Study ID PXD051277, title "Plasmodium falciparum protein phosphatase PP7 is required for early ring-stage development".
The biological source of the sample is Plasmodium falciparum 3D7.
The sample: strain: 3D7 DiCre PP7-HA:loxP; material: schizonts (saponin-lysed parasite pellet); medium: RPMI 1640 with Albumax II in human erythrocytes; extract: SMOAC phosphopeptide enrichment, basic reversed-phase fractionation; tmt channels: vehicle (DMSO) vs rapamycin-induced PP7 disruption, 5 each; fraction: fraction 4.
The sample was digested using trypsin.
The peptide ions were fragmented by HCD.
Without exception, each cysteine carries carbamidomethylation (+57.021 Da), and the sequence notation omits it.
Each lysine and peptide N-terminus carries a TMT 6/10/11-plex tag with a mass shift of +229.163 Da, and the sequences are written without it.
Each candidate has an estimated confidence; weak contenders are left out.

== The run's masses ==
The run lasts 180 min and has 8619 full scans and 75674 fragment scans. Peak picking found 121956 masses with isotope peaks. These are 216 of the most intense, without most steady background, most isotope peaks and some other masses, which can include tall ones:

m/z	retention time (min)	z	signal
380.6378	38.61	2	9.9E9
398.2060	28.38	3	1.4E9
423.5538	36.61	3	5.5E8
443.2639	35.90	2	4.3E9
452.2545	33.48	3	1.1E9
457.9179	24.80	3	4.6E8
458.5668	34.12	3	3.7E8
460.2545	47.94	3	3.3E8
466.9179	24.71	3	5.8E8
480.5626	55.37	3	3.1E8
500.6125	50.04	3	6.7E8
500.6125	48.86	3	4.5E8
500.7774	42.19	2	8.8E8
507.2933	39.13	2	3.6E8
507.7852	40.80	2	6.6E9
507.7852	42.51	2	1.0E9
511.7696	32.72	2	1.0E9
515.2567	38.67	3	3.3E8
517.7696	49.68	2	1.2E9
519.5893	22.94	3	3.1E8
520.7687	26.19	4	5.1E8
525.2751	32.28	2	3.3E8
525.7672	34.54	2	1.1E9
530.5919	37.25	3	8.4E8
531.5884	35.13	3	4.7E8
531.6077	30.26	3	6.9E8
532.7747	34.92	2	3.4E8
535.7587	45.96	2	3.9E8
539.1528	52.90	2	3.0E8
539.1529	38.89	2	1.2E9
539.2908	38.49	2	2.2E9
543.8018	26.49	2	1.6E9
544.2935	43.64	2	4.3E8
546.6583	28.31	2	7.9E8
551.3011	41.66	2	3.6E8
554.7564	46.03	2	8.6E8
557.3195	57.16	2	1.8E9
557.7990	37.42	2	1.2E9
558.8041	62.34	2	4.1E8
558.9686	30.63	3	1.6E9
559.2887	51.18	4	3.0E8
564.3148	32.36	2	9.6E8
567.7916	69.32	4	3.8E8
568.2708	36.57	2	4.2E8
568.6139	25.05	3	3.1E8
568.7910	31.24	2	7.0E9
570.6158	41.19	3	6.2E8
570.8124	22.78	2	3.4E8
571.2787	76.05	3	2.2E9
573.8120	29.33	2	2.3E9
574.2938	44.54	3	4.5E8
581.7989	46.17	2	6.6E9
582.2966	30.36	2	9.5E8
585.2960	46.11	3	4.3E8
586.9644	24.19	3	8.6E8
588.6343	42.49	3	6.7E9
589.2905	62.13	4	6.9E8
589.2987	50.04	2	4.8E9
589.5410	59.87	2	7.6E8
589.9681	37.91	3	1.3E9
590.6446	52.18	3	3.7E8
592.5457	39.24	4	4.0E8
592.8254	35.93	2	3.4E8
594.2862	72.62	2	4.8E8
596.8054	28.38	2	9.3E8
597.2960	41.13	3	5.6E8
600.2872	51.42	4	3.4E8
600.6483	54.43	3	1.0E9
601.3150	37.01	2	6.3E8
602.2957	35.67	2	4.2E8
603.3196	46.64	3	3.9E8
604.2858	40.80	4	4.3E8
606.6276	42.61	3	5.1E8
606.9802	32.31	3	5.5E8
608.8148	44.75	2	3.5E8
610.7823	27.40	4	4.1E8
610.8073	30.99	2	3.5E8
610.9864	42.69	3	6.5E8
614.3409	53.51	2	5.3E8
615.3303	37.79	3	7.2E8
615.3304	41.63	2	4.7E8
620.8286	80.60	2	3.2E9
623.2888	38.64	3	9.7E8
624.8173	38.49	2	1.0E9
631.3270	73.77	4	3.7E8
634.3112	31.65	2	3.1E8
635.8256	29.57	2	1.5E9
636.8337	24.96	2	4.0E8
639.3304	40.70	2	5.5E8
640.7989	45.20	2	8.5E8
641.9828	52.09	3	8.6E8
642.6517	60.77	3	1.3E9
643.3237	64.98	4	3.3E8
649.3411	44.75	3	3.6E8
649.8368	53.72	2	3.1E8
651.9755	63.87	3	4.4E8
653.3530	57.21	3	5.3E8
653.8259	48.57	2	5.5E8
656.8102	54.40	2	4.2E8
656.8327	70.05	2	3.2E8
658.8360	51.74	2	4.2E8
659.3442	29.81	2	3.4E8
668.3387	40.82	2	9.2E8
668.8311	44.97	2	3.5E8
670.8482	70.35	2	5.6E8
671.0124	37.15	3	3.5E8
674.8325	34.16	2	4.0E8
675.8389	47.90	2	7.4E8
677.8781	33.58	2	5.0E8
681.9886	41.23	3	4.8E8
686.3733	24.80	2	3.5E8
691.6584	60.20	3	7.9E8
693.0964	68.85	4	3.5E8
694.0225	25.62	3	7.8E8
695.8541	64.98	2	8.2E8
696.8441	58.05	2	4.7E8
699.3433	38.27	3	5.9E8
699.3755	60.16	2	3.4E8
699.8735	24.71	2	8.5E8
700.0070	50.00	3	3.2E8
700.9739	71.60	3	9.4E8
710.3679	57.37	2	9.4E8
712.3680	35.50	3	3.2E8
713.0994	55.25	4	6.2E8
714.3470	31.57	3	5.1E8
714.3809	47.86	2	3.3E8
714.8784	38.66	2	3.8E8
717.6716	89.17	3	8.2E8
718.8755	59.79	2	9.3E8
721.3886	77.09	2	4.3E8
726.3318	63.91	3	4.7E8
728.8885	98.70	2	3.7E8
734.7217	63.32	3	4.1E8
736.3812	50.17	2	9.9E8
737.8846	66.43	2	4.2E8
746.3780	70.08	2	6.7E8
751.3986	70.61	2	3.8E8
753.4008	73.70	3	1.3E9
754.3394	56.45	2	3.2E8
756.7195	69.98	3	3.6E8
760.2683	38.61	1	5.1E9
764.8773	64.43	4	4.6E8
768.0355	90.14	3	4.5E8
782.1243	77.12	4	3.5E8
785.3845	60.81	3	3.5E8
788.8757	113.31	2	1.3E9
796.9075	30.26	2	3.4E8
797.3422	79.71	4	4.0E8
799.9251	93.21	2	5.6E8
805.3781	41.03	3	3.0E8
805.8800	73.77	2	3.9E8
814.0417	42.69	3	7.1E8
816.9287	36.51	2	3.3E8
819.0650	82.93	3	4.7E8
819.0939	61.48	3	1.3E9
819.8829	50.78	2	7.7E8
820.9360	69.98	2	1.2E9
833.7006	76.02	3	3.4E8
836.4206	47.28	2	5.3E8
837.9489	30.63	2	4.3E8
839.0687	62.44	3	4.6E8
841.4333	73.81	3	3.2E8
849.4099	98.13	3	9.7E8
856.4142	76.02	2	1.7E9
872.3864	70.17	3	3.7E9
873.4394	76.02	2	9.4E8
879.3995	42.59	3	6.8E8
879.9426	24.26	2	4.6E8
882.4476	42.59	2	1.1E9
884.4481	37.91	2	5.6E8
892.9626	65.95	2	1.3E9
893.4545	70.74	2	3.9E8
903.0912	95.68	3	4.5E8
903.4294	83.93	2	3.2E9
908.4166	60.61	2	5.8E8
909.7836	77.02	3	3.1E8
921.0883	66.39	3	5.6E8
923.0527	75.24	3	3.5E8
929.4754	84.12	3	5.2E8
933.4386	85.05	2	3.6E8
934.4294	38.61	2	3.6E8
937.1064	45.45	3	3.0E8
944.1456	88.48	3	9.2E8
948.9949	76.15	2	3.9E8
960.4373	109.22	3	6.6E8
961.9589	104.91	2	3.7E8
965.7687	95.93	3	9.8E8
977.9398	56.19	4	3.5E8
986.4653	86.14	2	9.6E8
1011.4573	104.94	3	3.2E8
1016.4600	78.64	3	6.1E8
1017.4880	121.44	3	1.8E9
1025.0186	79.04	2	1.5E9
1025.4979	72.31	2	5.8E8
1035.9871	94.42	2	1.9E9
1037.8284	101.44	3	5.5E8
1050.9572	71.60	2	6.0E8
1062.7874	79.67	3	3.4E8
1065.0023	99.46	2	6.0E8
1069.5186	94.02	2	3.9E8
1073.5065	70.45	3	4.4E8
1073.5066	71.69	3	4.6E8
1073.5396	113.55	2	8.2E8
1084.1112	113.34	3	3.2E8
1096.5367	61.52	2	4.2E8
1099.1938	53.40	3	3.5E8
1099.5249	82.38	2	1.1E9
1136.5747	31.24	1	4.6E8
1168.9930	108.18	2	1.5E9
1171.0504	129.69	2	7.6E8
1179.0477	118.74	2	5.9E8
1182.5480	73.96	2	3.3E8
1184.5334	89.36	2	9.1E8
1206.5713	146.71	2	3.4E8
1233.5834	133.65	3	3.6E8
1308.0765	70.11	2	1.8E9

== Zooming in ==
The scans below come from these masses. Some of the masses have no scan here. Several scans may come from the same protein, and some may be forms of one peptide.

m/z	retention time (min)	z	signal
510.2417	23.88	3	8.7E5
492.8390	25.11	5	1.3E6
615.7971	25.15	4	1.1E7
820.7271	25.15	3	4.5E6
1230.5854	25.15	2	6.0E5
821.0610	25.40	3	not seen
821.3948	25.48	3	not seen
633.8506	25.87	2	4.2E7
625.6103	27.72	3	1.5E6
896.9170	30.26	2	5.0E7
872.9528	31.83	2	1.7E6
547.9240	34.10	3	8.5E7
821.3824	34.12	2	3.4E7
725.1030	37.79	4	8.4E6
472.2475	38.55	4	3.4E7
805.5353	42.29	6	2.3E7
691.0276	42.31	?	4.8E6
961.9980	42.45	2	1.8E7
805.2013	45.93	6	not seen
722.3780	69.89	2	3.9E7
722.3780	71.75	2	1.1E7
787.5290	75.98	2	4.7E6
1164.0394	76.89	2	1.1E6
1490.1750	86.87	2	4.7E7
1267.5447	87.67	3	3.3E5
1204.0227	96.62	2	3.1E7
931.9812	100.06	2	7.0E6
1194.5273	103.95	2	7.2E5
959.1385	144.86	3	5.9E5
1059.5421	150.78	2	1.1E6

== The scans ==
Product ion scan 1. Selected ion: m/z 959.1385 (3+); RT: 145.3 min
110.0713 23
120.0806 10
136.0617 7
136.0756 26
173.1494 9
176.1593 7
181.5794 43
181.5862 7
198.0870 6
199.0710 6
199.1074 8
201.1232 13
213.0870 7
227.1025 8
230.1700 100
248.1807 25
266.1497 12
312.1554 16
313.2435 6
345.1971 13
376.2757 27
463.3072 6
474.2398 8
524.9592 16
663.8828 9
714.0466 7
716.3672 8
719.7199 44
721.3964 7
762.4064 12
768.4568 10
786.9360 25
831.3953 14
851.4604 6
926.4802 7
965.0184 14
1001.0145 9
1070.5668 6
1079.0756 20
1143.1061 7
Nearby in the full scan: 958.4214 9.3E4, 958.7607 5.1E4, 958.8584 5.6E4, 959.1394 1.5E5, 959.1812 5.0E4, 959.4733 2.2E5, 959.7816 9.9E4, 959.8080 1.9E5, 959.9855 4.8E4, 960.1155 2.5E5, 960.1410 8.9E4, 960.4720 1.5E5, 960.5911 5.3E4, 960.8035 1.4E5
Hits:
  DEIEDRLKDELNLDQYES[Phospho]I (0.70)
  DEIEDRLKDELNLDQY[Phospho]ESI (0.25)
Protein: Uncharacterized protein (PF3D7_0910300, Q8I349)
Identified fragments (best match):
136.08: imm(Y)
201.12: y2-98
230.17: whole tag
345.20: b1
474.24: b2
716.37: b4
786.94: b9^2+
831.40: b5
851.46: b10^2+
926.48: precursor-98^3+
965.02: b12^2+
1070.57: b14-17^2+
1079.08: b14^2+
1143.11: b15^2+

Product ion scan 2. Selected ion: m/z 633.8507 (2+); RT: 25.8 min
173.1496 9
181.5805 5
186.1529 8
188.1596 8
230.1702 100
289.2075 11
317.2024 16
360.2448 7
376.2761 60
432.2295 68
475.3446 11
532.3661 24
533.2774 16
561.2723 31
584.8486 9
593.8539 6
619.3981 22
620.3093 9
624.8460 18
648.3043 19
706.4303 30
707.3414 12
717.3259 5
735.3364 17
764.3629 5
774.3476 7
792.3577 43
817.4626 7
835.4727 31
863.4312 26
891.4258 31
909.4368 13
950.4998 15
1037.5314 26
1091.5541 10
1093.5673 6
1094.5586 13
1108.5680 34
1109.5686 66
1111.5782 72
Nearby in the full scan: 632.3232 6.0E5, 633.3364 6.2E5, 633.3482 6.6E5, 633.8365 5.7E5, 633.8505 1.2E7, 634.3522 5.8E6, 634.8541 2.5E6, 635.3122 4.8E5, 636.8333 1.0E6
Hits:
  SDESSGVK (0.99)
Protein: Endoplasmic reticulum-resident calcium binding protein (ERC, Q8IIR7)
Identified fragments:
230.17: whole tag
289.21: a1
317.20: b1
376.28: y1
432.23: b2
475.34: y2
532.37: y3
533.28: a3
561.27: b3
619.40: y4
620.31: a4
624.85: precursor-18^2+
648.30: b4
706.43: y5
707.34: a5
717.33: b5-18
735.34: b5
764.36: a6
774.35: b6-18
792.36: b6
817.46: y6-18
835.47: y6
863.43: a7
891.43: b7
950.50: y7

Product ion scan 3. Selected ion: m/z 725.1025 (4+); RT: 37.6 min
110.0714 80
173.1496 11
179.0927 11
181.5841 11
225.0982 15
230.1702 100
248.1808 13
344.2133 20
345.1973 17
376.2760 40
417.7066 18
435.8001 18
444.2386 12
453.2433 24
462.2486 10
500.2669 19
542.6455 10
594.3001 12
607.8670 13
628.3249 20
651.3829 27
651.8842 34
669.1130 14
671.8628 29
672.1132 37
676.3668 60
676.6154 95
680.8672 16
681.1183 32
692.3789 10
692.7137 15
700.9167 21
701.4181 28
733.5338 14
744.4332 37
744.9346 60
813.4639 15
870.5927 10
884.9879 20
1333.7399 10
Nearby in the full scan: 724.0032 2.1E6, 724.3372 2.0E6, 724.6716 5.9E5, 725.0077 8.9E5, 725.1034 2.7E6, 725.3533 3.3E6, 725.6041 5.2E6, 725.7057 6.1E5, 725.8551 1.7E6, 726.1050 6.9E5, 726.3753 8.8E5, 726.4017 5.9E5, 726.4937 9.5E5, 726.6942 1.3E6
Hits:
  NSS[Phospho]QHS[Phospho]VGSHSVSSQEHKK (0.55)
  NS[Phospho]SQHS[Phospho]VGSHSVSSQEHKK (0.35)
Protein: Uncharacterized protein (PF3D7_0702500, Q8IC42)
Identified fragments (best match):
110.07: imm(H)
225.10: internal SH
230.17: whole tag
344.21: b1
376.28: y1
435.80: y3^2+
500.27: b3-98
607.87: y6^2+
628.32: b4-98
651.38: y7^2+
651.88: y7^2+ 13C
700.92: y8^2+
701.42: y8^2+ 13C
733.53: y2
744.43: y9^2+
744.93: y9^2+ 13C
870.59: y3
884.99: y12^2+

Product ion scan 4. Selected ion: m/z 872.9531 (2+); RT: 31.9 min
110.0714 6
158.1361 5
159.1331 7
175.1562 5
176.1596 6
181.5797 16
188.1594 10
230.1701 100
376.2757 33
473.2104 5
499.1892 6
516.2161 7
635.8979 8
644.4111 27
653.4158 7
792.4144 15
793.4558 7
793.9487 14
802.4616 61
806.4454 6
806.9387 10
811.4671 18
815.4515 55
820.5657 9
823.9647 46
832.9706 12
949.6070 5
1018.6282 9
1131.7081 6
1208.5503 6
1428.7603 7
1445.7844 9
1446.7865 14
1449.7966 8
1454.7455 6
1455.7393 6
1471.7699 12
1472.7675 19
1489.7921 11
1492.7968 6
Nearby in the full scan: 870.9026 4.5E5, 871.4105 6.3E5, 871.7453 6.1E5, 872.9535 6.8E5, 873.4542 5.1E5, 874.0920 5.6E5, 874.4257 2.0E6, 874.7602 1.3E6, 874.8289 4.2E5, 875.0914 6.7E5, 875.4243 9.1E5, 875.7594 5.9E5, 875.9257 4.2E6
Hits: unknown

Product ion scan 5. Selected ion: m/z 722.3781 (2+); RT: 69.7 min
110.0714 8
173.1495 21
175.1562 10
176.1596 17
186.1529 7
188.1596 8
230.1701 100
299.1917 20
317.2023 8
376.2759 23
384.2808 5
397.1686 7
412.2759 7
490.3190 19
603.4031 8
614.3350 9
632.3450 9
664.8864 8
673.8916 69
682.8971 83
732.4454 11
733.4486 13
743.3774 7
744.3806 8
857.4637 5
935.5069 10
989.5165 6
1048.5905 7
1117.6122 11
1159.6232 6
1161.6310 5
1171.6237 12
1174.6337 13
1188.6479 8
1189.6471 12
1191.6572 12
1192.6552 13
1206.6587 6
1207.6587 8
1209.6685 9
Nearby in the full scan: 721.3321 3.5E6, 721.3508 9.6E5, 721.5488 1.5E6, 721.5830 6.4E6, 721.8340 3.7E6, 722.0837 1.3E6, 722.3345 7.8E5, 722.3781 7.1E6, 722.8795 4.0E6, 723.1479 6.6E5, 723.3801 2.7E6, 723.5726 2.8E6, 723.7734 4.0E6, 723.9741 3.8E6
Hits:
  S[Phospho]LSDEINK (0.85)
  another sequence or form (0.15)
Protein: Plasmodium RESA N-terminal domain-containing protein (PF3D7_0936800, Q8I2F2)
Identified fragments:
230.17: whole tag
376.28: y1
397.17: b1
412.28: b2-98
490.32: y2
603.40: y3
614.34: b4-98
732.45: y4
743.38: b5-98

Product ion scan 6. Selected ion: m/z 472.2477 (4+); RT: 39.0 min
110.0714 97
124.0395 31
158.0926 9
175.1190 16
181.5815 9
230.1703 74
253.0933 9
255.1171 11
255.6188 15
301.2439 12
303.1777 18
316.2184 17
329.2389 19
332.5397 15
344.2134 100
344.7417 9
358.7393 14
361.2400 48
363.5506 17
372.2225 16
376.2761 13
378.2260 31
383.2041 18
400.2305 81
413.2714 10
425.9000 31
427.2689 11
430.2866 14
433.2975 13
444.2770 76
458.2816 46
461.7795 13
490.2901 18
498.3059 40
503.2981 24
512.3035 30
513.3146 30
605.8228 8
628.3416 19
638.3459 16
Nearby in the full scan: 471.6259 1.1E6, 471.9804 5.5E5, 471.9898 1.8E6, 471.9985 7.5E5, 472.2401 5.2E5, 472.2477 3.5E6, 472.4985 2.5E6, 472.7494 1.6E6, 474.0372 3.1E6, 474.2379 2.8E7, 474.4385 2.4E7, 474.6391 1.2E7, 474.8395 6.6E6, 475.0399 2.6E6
Hits:
  KEHS[Phospho]THDLPAGR (0.90)
  KEHST[Phospho]HDLPAGR (0.10)
Protein: Uncharacterized protein (PF3D7_0702500, Q8IC42)
Identified fragments (best match):
110.07: imm(H)
158.09: y1-17
175.12: y1
230.17: whole tag
303.18: y3
358.74: b2^2+
383.20: y7^2+
400.23: y4
427.27: b3^2+
461.78: b4-98^2+
512.30: b5-98^2+
513.31: y5
628.34: y6
638.35: b7-98^2+

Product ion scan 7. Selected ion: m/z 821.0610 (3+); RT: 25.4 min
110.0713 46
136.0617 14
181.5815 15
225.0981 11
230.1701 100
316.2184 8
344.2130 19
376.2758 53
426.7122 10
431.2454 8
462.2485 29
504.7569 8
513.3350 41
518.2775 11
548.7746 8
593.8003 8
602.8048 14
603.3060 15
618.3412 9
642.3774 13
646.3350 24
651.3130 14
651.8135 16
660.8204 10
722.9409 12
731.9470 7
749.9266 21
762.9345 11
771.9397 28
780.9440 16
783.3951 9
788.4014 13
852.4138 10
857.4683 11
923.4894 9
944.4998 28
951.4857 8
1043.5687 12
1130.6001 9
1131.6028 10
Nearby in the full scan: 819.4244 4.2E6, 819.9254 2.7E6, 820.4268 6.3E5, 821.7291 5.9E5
Hits:
  NSSQHS[Phospho]VGSHSVSSQEHK as its M+1 isotope (0.99)
Protein: Uncharacterized protein (PF3D7_0702500, Q8IC42)
Identified fragments:
110.07: imm(H)
225.10: internal SH
230.17: whole tag
316.22: a1
344.21: b1
376.28: y1
426.71: b6-98^2+
431.25: b2
504.76: b8-98^2+
513.34: y2
518.28: b3
618.34: a4
642.38: y3
646.34: b4
783.40: b5
852.41: b6-98
857.47: y5
944.50: y6
951.49: b7-98
1043.57: y7
1130.60: y8
1131.60: y8 13C

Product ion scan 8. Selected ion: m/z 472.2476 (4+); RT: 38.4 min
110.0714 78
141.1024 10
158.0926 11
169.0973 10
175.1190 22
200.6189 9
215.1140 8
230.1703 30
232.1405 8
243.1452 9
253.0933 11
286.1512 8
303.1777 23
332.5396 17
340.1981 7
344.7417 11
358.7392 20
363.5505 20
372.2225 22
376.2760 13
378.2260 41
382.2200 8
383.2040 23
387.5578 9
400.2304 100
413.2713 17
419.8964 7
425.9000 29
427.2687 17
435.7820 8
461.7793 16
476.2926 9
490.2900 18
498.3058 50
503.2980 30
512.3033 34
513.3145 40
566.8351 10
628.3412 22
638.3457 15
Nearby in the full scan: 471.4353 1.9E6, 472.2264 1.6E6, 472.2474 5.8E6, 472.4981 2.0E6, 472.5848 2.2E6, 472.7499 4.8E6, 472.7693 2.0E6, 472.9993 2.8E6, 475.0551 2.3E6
The same precursor as scan 6. Shared peaks include that scan's b2^2+, b3^2+, y1, y3, y4, y5, y6 and y7^2+.
Hits:
  KEHS[Phospho]THDLPAGR (0.90)
  KEHST[Phospho]HDLPAGR (0.10)
Protein: Uncharacterized protein (PF3D7_0702500, Q8IC42)
Identified fragments (best match):
110.07: imm(H)
141.10: internal PA-28
158.09: y1-17
169.10: internal PA
175.12: y1
200.62: y4^2+
215.11: y2-17
230.17: whole tag
232.14: y2
253.09: internal HD
286.15: y3-17
303.18: y3
358.74: b2^2+
382.22: y4-18
383.20: y7^2+
400.23: y4
427.27: b3^2+
461.78: b4-98^2+
512.30: b5-98^2+
513.31: y5
628.34: y6
638.35: b7-98^2+

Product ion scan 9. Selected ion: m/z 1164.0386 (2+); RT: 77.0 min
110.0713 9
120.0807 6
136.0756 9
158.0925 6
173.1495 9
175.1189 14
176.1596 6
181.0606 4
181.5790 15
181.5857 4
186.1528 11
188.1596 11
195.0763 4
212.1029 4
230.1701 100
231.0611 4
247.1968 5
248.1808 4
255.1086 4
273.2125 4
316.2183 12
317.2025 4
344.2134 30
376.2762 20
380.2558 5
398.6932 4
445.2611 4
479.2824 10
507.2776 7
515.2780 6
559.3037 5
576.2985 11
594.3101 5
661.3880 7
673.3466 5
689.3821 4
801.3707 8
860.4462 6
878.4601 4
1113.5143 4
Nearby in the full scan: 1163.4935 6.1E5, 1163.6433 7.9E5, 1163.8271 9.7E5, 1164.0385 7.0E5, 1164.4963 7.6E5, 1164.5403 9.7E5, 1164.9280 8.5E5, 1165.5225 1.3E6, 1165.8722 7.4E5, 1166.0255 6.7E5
Hits:
  NYSLGNLSTGTTSQGSTSS[Phospho]R (0.15)
  NYSLGNLS[Phospho]TGTTSQGSTSSR (0.15)
  NYS[Phospho]LGNLSTGTTSQGSTSSR (0.10)
  NYSLGNLSTGTTSQGS[Phospho]TSSR (0.10)
  another sequence or form (0.50)
Protein: Uncharacterized protein (PF3D7_0702500, Q8IC42), if the peptide is right
Identified fragments (best match):
136.08: imm(Y)
158.09: y1-17
175.12: y1
230.17: whole tag
316.22: a1
344.21: b1
479.28: a2
507.28: b2
576.30: b3-18
594.31: b3
689.38: b4-18
860.45: b6-18
878.46: b6

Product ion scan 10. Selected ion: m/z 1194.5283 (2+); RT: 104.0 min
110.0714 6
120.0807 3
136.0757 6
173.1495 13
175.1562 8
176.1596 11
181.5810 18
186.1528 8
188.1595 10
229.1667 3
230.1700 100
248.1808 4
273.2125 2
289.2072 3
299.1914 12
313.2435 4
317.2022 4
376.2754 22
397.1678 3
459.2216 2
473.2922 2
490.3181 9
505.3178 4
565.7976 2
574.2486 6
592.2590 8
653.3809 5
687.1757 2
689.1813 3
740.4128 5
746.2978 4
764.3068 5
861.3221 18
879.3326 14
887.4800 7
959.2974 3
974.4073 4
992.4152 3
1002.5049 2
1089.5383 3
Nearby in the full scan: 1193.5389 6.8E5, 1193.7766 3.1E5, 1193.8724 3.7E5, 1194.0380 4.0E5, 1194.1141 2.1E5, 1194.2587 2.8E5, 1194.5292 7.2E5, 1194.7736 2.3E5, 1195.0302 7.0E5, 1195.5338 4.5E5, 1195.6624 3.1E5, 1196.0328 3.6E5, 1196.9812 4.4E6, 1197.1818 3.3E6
Hits:
  S[Phospho]CDGDDIINSDFSYNK (0.65)
  SCDGDDIINS[Phospho]DFSYNK (0.35)
Protein: Zinc finger protein, putative (PF3D7_0927200, C0H566)
Identified fragments (best match):
120.08: imm(F)
136.08: imm(Y)
230.17: whole tag
376.28: y1
397.17: b1
459.22: b2-98
473.29: y2-17
490.32: y2
574.25: b3-98
653.38: y3
740.41: y4
746.30: b5-98
861.32: b6-98
887.48: y5
959.30: b6
974.41: b7-98
1002.50: y6
1089.54: y7

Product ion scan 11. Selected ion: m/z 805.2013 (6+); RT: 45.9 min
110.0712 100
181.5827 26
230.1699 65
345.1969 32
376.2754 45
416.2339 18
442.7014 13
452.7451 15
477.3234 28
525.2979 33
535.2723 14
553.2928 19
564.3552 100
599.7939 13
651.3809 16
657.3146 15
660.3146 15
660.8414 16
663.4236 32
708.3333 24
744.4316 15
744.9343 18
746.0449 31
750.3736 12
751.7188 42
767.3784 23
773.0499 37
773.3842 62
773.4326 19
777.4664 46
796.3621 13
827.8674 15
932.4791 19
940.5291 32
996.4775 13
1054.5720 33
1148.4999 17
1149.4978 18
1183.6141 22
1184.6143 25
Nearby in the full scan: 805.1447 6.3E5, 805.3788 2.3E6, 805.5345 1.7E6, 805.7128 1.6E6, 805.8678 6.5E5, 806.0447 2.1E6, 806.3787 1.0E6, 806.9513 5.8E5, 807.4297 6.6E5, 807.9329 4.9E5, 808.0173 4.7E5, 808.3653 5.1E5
Hits: none found

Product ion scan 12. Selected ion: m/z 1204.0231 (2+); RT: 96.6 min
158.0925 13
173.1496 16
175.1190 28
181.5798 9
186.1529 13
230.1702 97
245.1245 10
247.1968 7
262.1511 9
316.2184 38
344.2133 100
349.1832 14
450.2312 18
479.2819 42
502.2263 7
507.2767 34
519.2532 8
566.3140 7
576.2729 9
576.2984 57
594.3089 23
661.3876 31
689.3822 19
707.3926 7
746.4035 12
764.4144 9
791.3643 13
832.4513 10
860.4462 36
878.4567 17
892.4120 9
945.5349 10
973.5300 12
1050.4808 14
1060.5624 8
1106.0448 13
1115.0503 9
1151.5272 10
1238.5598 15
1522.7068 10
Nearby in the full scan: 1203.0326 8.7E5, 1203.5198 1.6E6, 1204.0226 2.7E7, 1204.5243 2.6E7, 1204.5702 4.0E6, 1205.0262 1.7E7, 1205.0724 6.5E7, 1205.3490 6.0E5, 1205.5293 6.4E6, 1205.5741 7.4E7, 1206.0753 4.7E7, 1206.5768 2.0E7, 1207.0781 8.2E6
Hits:
  NYS[Phospho]LGNLSTGTTSQGS[Phospho]TSSR (0.60)
  NYSLGNLS[Phospho]TGTTSQGS[Phospho]TSSR (0.30)
Protein: Uncharacterized protein (PF3D7_0702500, Q8IC42)
Identified fragments (best match):
158.09: y1-17
175.12: y1
230.17: whole tag
245.12: y2-17
262.15: y2
316.22: a1
344.21: b1
349.18: y3
450.23: y4
479.28: a2
507.28: b2
519.25: y5-98
576.27: y6-98
576.30: b3-98
689.38: b4-98
746.40: b5-98
791.36: y8-98
860.45: b6-98
892.41: y9-98
973.53: b7-98
1050.48: y11-98
1060.56: b8-98
1151.53: y12-98
1238.56: y13-98
1522.71: y16-98

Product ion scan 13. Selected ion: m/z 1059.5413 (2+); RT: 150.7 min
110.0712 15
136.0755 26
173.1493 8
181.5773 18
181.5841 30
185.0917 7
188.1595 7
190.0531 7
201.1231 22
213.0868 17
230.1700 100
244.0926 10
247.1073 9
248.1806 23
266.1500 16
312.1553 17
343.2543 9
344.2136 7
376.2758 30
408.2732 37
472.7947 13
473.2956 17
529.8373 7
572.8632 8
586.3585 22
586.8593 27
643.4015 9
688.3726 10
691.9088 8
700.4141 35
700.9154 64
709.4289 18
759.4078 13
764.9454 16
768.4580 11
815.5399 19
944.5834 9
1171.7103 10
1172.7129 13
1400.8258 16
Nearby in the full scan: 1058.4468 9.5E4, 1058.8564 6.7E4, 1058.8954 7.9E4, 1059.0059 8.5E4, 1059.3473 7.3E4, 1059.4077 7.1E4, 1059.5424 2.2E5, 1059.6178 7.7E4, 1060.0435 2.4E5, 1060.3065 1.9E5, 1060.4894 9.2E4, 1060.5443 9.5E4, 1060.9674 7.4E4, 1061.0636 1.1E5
Hits:
  LKDELNLDQYES[Phospho]I (0.98)
Protein: Uncharacterized protein (PF3D7_0910300, Q8I349)
Identified fragments:
136.08: imm(Y)
201.12: y2-98
230.17: whole tag
343.25: b1
586.36: b6^2+
586.86: b6^2+ 13C
700.41: b8^2+
815.54: b3
944.58: b4
1171.71: b6
1172.71: b6 13C

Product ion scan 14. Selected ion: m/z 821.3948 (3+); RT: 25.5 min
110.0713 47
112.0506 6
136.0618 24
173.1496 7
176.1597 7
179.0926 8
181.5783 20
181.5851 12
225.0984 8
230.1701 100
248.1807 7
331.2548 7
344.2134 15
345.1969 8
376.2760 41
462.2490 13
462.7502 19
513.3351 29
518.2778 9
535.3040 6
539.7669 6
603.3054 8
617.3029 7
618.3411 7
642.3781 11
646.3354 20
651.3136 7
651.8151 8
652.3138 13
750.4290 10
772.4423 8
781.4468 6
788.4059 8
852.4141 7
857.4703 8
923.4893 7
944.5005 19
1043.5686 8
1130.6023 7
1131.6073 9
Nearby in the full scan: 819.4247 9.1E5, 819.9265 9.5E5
Hits:
  NSSQHS[Phospho]VGSHSVSSQEHK as its M+2 isotope (0.70)
  NSSQHSVGS[Phospho]HSVSSQEHK as its M+2 isotope (0.25)
Protein: Uncharacterized protein (PF3D7_0702500, Q8IC42)
Identified fragments (best match):
110.07: imm(H)
230.17: whole tag
344.21: b1
376.28: y1
513.34: y2
518.28: b3
618.34: a4
642.38: y3
646.34: b4
852.41: b6-98
857.47: y5
944.50: y6
1043.57: y7
1130.60: y8
1131.61: y8 13C

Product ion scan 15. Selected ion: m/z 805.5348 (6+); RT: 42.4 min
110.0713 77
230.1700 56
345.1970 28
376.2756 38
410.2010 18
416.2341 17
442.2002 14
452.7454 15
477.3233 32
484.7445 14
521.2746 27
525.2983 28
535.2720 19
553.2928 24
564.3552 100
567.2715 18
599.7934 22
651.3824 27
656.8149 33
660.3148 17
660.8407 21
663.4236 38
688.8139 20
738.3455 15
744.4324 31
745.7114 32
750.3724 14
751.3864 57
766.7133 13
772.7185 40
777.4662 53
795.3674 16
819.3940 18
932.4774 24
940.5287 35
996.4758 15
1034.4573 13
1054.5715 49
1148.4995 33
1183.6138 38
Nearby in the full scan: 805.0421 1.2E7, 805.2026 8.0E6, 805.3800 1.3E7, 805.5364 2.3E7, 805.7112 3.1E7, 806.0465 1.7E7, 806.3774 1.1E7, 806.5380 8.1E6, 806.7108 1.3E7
Hits: not identified

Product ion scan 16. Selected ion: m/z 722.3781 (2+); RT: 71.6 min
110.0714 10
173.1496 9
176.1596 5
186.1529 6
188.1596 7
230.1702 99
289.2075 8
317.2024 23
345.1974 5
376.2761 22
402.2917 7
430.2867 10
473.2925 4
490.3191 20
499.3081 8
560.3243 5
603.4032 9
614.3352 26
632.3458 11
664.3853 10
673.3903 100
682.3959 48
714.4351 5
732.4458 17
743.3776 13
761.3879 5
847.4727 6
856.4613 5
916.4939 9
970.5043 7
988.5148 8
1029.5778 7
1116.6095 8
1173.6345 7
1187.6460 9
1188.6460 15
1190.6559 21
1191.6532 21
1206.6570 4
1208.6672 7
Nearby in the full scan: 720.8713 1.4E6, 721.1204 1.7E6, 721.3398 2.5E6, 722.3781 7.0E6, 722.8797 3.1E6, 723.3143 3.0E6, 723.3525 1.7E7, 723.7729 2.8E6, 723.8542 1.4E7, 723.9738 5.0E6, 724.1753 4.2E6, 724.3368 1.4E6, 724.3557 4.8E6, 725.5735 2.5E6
The same precursor as scan 5, but 2 min later. A modification may sit on another residue here, which would move the fragments between the two sites. Shared peaks include scan 5's y1, y2, y3 and y4.
Hits:
  SLS[Phospho]DEINK (0.99)
Protein: Plasmodium RESA N-terminal domain-containing protein (PF3D7_0936800, Q8I2F2)
Identified fragments:
230.17: whole tag
289.21: a1
317.20: b1
376.28: y1
402.29: a2
430.29: b2
473.29: y2-17
490.32: y2
499.31: b3-98
603.40: y3
614.34: b4-98
673.39: precursor-98^2+
714.44: y4-18
732.45: y4
743.38: b5-98
847.47: y5
856.46: b6-98
916.49: y6-98
970.50: b7-98
1029.58: y7-98

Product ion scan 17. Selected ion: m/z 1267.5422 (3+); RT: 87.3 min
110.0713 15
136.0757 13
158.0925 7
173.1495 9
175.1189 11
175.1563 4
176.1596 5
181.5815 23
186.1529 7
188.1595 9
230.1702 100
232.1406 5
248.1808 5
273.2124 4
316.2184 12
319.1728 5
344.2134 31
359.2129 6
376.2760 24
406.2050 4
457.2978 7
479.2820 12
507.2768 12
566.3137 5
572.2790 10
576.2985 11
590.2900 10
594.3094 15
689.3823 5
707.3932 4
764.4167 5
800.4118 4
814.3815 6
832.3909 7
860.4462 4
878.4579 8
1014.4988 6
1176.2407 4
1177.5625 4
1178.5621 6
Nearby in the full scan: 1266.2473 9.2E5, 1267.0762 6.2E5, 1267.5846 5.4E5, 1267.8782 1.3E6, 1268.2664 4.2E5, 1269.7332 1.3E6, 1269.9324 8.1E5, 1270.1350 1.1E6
Hits:
  NYSLGNLST[Phospho]GTT[Phospho]SQGSTSSRHYS[Phospho]LGGQPSSSGR (0.25)
  NYSLGNLST[Phospho]GT[Phospho]TSQGSTSSRHYS[Phospho]LGGQPSSSGR (0.25)
  NYSLGNLSTGT[Phospho]T[Phospho]SQGSTSSRHYS[Phospho]LGGQPSSSGR (0.20)
  another sequence or form (0.30)
Protein: Uncharacterized protein (PF3D7_0702500, Q8IC42), if the peptide is right
Identified fragments (best match):
110.07: imm(H)
136.08: imm(Y)
158.09: y1-17
175.12: y1
230.17: whole tag
232.14: y2
316.22: a1
319.17: y3
344.21: b1
406.21: y4
479.28: a2
507.28: b2
566.31: a3
572.28: y6-18
576.30: b3-18
590.29: y6
594.31: b3
689.38: b4-18
707.39: b4
764.42: b5
814.38: y9-18
832.39: y9
860.45: b6-18
878.46: b6
1014.50: y11-98
1177.56: y12-98
1178.56: y12-98 13C

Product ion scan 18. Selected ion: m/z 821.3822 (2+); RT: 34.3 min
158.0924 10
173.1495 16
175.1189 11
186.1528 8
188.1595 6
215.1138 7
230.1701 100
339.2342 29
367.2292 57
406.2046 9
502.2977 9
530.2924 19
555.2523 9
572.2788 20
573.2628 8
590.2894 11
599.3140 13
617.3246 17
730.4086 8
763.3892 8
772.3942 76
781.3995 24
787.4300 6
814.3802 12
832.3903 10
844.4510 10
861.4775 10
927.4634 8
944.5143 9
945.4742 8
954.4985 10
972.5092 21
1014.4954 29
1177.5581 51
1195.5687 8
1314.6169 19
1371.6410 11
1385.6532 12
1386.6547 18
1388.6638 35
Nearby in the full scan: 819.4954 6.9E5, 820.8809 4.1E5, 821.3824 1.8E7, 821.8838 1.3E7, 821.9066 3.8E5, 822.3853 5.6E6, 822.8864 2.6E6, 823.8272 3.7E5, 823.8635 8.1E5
Hits:
  HYSLGGQPS[Phospho]SSGR (0.90)
Protein: Uncharacterized protein (PF3D7_0702500, Q8IC42)
Identified fragments:
158.09: y1-17
175.12: y1
215.11: y2-17
230.17: whole tag
339.23: a1
367.23: b1
406.20: y4
502.30: a2
530.29: b2
572.28: y6-98
599.31: b3-18
617.32: b3
730.41: b4
772.39: precursor-98^2+
787.43: b5
814.38: y9-98
844.45: b6
927.46: y10-98
944.51: a7
954.50: b7-18
972.51: b7
1014.50: y11-98
1177.56: y12-98

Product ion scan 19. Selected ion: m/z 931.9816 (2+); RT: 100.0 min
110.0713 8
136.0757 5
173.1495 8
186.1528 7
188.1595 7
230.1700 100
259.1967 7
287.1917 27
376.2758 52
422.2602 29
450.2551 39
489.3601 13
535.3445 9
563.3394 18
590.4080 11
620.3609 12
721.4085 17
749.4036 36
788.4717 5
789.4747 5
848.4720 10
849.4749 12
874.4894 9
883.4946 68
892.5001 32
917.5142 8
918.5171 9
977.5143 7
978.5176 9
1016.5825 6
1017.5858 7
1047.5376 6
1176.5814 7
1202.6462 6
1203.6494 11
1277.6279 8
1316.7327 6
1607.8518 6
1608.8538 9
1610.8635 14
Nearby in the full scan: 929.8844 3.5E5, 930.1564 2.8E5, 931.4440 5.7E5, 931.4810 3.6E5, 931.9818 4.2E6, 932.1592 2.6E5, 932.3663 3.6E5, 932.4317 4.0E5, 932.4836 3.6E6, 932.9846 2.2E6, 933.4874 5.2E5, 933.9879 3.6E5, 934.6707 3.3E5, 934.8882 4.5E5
Hits:
  GYLGEVES[Phospho]ETIK (0.98)
Protein: Plasmodium RESA N-terminal domain-containing protein (PF3D7_0936800, Q8I2F2)
Identified fragments:
136.08: imm(Y)
230.17: whole tag
259.20: a1
287.19: b1
376.28: y1
422.26: a2
450.26: b2
489.36: y2
535.34: a3
563.34: b3
590.41: y3
620.36: b4
721.41: a5
749.40: b5
788.47: y5-98
789.47: y5-98 13C
848.47: b6
917.51: y6-98
918.52: y6-98 13C
977.51: b7
1016.58: y7-98
1202.65: y9-98

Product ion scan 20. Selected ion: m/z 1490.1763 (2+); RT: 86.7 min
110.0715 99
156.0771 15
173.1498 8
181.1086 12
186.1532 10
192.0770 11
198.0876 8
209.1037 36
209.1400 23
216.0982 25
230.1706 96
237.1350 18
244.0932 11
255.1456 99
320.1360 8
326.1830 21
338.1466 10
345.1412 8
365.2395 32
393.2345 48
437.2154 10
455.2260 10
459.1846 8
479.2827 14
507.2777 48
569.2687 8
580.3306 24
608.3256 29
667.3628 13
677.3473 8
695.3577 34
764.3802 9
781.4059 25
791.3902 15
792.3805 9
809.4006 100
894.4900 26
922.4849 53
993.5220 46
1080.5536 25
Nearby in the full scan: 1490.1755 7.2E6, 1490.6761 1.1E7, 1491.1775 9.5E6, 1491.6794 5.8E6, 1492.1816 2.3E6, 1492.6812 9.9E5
Hits:
  YNTSNLASSSTTESSVS[Phospho]GLNTNEAHV (0.15)
  YNTSNLASS[Phospho]STTESSVSGLNTNEAHV (0.15)
  YNTSNLASSS[Phospho]TTESSVSGLNTNEAHV (0.15)
  YNTSNLASSSTTESSVSGLNT[Phospho]NEAHV (0.15)
  another sequence or form (0.40)
Protein: Uncharacterized protein (PF3D7_0702500, Q8IC42), if the peptide is right
Identified fragments (best match):
110.07: imm(H)
181.11: internal AH-28
198.09: internal NT-18
209.10: internal AH
216.10: internal NT
230.17: whole tag
237.14: y2-18
244.09: internal NE
255.15: y2
320.14: internal EAH-18
326.18: y3
338.15: internal EAH
345.14: internal TNE
365.24: a1
393.23: b1
437.22: y4-18
455.23: y4
459.18: internal NTNE
479.28: a2
507.28: b2
569.27: y5
580.33: a3
608.33: b3
667.36: a4
677.35: b4-18
695.36: b4
781.41: a5
791.39: b5-18
792.38: b5-17
809.40: b5
894.49: a6
922.48: b6
993.52: b7
1080.55: b8

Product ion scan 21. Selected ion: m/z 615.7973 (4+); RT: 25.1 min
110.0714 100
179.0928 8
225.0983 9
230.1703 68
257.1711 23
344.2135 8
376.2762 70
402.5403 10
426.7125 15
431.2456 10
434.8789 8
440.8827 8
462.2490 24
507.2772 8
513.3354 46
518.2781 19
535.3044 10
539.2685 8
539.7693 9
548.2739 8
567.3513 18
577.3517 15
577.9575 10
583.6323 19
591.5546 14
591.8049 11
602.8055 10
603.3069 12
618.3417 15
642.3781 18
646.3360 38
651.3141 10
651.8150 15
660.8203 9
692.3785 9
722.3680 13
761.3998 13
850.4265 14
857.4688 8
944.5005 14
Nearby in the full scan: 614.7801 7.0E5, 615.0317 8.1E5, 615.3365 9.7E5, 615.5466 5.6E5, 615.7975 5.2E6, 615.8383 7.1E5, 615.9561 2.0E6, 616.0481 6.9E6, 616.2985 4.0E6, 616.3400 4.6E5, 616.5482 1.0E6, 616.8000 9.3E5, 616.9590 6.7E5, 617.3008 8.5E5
Hits:
  NSSQHS[Phospho]VGSHSVSSQEHK (0.95)
Protein: Uncharacterized protein (PF3D7_0702500, Q8IC42)
Identified fragments:
110.07: imm(H)
225.10: internal SH
230.17: whole tag
257.17: y2^2+
344.21: b1
376.28: y1
426.71: b6-98^2+
431.25: b2
513.34: y2
518.28: b3
548.27: b9-98^2+
618.34: a4
642.38: y3
646.34: b4
857.47: y5
944.50: y6

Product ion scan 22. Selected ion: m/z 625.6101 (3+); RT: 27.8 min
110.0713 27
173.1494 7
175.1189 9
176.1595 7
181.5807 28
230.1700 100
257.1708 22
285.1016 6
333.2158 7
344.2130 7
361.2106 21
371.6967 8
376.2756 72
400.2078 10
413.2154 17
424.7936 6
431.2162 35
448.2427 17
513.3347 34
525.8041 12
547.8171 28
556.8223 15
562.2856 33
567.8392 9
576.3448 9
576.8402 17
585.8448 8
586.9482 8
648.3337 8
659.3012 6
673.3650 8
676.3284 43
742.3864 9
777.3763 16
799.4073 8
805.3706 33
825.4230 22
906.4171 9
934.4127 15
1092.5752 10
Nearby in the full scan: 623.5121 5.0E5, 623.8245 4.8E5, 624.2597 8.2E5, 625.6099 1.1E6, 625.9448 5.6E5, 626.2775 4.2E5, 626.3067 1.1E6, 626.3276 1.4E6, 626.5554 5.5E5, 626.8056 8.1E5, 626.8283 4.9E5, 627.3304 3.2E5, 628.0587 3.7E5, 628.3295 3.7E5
Hits:
  MSNNEETS[Phospho]CHK (0.98)
Protein: Zinc finger protein, putative (PF3D7_0927200, C0H566)
Identified fragments:
110.07: imm(H)
230.17: whole tag
257.17: y2^2+
333.22: a1
361.21: b1
371.70: y4-98^2+
376.28: y1
448.24: b2
513.33: y2
562.29: b3
648.33: a4
659.30: b4-17
673.37: y3
676.33: b4
742.39: y4-98
777.38: a5
805.37: b5
906.42: a6
934.41: b6

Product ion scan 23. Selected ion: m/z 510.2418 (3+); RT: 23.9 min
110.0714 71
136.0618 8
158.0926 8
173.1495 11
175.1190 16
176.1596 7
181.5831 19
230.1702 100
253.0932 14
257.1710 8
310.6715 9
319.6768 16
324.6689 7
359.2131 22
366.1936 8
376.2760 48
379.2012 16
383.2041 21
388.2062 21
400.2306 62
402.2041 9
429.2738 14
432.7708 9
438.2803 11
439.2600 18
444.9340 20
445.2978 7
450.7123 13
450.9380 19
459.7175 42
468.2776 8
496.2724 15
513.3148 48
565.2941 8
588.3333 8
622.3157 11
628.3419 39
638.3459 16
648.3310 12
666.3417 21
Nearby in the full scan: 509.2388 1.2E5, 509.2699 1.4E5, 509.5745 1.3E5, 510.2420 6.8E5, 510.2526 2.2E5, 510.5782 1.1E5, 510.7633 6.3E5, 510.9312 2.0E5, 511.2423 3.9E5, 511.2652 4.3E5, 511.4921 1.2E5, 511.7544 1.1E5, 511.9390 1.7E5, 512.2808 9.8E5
Against scan 8, this peptide measures about 357.26 Da lighter. The peaks in common include scan 8's y1, y4, y5, y6 and y7^2+.
Hits:
  EHS[Phospho]THDLPAGR (0.80)
  EHST[Phospho]HDLPAGR (0.15)
Protein: Uncharacterized protein (PF3D7_0702500, Q8IC42)
Identified fragments (best match):
110.07: imm(H)
158.09: y1-17
175.12: y1
230.17: whole tag
253.09: internal HD
359.21: b1
383.20: y7^2+
400.23: y4
402.20: b5-98^2+
459.72: b6-98^2+
468.28: a2
496.27: b2
513.31: y5
565.29: b3-98
628.34: y6
666.34: b4-98

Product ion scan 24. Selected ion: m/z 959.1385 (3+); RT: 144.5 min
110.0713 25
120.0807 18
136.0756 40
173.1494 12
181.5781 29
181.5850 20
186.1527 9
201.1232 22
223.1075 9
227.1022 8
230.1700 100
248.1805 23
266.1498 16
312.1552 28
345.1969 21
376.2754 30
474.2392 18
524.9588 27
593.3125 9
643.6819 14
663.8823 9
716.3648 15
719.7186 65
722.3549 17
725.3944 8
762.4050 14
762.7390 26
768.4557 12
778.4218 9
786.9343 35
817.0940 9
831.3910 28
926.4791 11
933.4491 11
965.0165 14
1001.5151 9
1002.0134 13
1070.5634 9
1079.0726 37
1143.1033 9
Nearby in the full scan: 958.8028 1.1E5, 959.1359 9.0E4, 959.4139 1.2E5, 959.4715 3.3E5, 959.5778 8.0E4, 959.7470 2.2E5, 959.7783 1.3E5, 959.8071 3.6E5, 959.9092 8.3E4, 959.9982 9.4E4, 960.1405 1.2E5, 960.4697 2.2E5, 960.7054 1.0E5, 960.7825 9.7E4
Hits:
  DEIEDRLKDELNLDQYES[Phospho]I (0.70)
  DEIEDRLKDELNLDQY[Phospho]ESI (0.30)
Protein: Uncharacterized protein (PF3D7_0910300, Q8I349)
Identified fragments (best match):
136.08: imm(Y)
201.12: y2-98
230.17: whole tag
345.20: b1
474.24: b2
716.36: b4
778.42: b9-17^2+
786.93: b9^2+
831.39: b5
926.48: precursor-98^3+
965.02: b12^2+
1070.56: b14-17^2+
1079.07: b14^2+
1143.10: b15^2+

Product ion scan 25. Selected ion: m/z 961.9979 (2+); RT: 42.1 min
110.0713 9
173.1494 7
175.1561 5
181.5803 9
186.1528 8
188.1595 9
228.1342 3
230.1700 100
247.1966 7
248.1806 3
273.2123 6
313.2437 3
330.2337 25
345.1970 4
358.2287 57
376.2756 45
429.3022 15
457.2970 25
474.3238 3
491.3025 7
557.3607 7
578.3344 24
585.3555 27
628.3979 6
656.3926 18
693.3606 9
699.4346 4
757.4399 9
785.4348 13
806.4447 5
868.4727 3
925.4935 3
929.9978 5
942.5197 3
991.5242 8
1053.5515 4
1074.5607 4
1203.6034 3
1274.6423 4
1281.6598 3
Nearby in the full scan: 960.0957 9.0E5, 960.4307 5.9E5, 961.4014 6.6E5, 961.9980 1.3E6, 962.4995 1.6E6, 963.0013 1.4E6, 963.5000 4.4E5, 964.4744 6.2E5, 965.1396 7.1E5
Hits:
  QVQAEM[Oxidation]GQIDSDK (0.99)
Protein: Endoplasmic reticulum-resident calcium binding protein (ERC, Q8IIR7)
Identified fragments:
228.13: internal VQ
230.17: whole tag
330.23: a1
358.23: b1
376.28: y1
429.30: a2
457.30: b2
491.30: y2
557.36: a3
578.33: y3
585.36: b3
628.40: a4
656.39: b4
693.36: y4
757.44: a5
785.43: b5
806.44: y5
868.47: b6-64
925.49: b7-64
930.00: precursor-64^2+
991.52: y7
1053.55: b8-64
1074.56: y8-64
1203.60: y9-64
1274.64: y10-64
1281.66: b10-64

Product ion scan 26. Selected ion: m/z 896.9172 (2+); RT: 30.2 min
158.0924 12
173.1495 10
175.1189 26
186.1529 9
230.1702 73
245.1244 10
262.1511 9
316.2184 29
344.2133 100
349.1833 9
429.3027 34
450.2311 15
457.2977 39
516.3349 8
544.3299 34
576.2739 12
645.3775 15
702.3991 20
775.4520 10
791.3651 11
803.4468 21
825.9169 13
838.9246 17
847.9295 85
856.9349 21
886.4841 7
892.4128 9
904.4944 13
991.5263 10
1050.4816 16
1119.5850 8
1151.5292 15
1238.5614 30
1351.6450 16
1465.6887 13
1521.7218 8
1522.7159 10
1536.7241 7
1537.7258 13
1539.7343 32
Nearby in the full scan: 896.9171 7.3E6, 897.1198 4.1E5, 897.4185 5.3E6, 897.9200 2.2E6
Hits:
  NLSTGTTSQGS[Phospho]TSSR (0.95)
Protein: Uncharacterized protein (PF3D7_0702500, Q8IC42)
Identified fragments:
158.09: y1-17
175.12: y1
230.17: whole tag
245.12: y2-17
262.15: y2
316.22: a1
344.21: b1
349.18: y3
429.30: a2
450.23: y4
457.30: b2
516.33: a3
544.33: b3
576.27: y6-98
645.38: b4
702.40: b5
775.45: a6
791.37: y8-98
803.45: b6
847.93: precursor-98^2+
886.48: b7-18
892.41: y9-98
904.49: b7
991.53: b8
1050.48: y11-98
1119.59: b9
1151.53: y12-98
1238.56: y13-98
1351.65: y14-98

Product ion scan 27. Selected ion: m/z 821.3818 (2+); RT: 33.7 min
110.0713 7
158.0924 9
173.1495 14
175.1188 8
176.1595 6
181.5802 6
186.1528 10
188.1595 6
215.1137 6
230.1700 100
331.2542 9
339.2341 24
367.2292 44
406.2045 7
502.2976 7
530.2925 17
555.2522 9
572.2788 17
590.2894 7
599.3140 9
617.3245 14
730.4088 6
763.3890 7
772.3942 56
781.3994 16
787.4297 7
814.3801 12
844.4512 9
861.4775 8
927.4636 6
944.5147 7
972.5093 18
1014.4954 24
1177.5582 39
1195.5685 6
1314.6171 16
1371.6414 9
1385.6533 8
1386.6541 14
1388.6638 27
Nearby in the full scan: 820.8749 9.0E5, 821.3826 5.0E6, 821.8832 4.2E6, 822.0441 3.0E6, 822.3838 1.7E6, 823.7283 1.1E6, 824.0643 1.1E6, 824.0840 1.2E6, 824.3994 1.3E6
Same precursor as scan 18. Shared peaks include scan 18's b2, b3, b4, b5, b6, b7, y1 and y4.
Hits:
  HYSLGGQPS[Phospho]SSGR (0.90)
Protein: Uncharacterized protein (PF3D7_0702500, Q8IC42)
Identified fragments:
110.07: imm(H)
158.09: y1-17
175.12: y1
215.11: y2-17
230.17: whole tag
339.23: a1
367.23: b1
406.20: y4
502.30: a2
530.29: b2
572.28: y6-98
599.31: b3-18
617.32: b3
730.41: b4
772.39: precursor-98^2+
787.43: b5
814.38: y9-98
844.45: b6
927.46: y10-98
944.51: a7
972.51: b7
1014.50: y11-98
1177.56: y12-98

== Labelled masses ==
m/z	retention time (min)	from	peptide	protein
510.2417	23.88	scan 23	EHS[Phospho]THDLPAGR (site uncertain)	Uncharacterized protein (Q8IC42)
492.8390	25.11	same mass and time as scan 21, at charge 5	NSSQHS[Phospho]VGSHSVSSQEHK	Uncharacterized protein (Q8IC42)
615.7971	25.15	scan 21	NSSQHS[Phospho]VGSHSVSSQEHK	Uncharacterized protein (Q8IC42)
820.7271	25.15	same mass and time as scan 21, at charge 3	NSSQHS[Phospho]VGSHSVSSQEHK	Uncharacterized protein (Q8IC42)
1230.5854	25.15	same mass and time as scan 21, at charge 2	NSSQHS[Phospho]VGSHSVSSQEHK	Uncharacterized protein (Q8IC42)
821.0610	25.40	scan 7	NSSQHS[Phospho]VGSHSVSSQEHK as its M+1 isotope	Uncharacterized protein (Q8IC42)
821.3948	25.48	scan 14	NSSQHS[Phospho]VGSHSVSSQEHK as its M+2 isotope (site uncertain)	Uncharacterized protein (Q8IC42)
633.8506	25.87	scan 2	SDESSGVK	ERC
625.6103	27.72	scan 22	MSNNEETS[Phospho]CHK	Zinc finger protein, putative (C0H566)
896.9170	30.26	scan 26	NLSTGTTSQGS[Phospho]TSSR	Uncharacterized protein (Q8IC42)
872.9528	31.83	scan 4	no label	-
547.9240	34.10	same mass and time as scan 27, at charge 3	HYSLGGQPS[Phospho]SSGR	Uncharacterized protein (Q8IC42)
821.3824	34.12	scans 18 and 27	HYSLGGQPS[Phospho]SSGR	Uncharacterized protein (Q8IC42)
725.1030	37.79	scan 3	NSS[Phospho]QHS[Phospho]VGSHSVSSQEHKK (site uncertain)	Uncharacterized protein (Q8IC42)
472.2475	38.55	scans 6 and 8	KEHS[Phospho]THDLPAGR (site uncertain)	Uncharacterized protein (Q8IC42)
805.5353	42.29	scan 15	no label	-
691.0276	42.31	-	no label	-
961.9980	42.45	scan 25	QVQAEM[Oxidation]GQIDSDK	ERC
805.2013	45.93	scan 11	no label	-
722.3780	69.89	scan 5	S[Phospho]LSDEINK	Plasmodium RESA N-terminal domain-containing protein (Q8I2F2)
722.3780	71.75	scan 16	SLS[Phospho]DEINK	Plasmodium RESA N-terminal domain-containing protein (Q8I2F2)
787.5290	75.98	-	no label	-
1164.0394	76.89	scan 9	NYSLGNLSTGTTSQGSTSS[Phospho]R (only a guess)	Uncharacterized protein (Q8IC42), if the peptide is right
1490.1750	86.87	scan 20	YNTSNLASSSTTESSVS[Phospho]GLNTNEAHV (only a guess)	Uncharacterized protein (Q8IC42), if the peptide is right
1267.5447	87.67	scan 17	NYSLGNLST[Phospho]GTT[Phospho]SQGSTSSRHYS[Phospho]LGGQPSSSGR (only a guess)	Uncharacterized protein (Q8IC42), if the peptide is right
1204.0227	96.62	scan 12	NYS[Phospho]LGNLSTGTTSQGS[Phospho]TSSR (site uncertain)	Uncharacterized protein (Q8IC42)
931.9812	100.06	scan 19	GYLGEVES[Phospho]ETIK	Plasmodium RESA N-terminal domain-containing protein (Q8I2F2)
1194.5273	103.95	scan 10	S[Phospho]CDGDDIINSDFSYNK (site uncertain)	Zinc finger protein, putative (C0H566)
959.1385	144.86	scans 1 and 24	DEIEDRLKDELNLDQYES[Phospho]I (site uncertain)	Uncharacterized protein (Q8I349)
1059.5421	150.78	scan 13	LKDELNLDQYES[Phospho]I	Uncharacterized protein (Q8I349)

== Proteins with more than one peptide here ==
- Scans 1, 13 and 24: 2 peptides of Uncharacterized protein (PF3D7_0910300, Q8I349). These scans cover residues 414-432 of its 432 residues.
- Scans 2 and 25: 2 peptides of Endoplasmic reticulum-resident calcium binding protein (ERC, Q8IIR7). These scans cover residues 99-111 and 202-209 of its 343 residues.
- Scans 3, 6, 7, 8, 12, 14, 18, 21, 23, 26 and 27: 7 peptides of Uncharacterized protein (PF3D7_0702500, Q8IC42). These scans cover residues 159-221 of its 253 residues. Scans 9, 17 and 20 may belong here too.
- Scans 5, 16 and 19: 2 peptides of Plasmodium RESA N-terminal domain-containing protein (PF3D7_0936800, Q8I2F2). These scans cover residues 85-92 and 268-279 of its 383 residues.
- Scans 10 and 22: 2 peptides of Zinc finger protein, putative (PF3D7_0927200, C0H566). These scans cover residues 115-125 and 1193-1208 of its 1627 residues.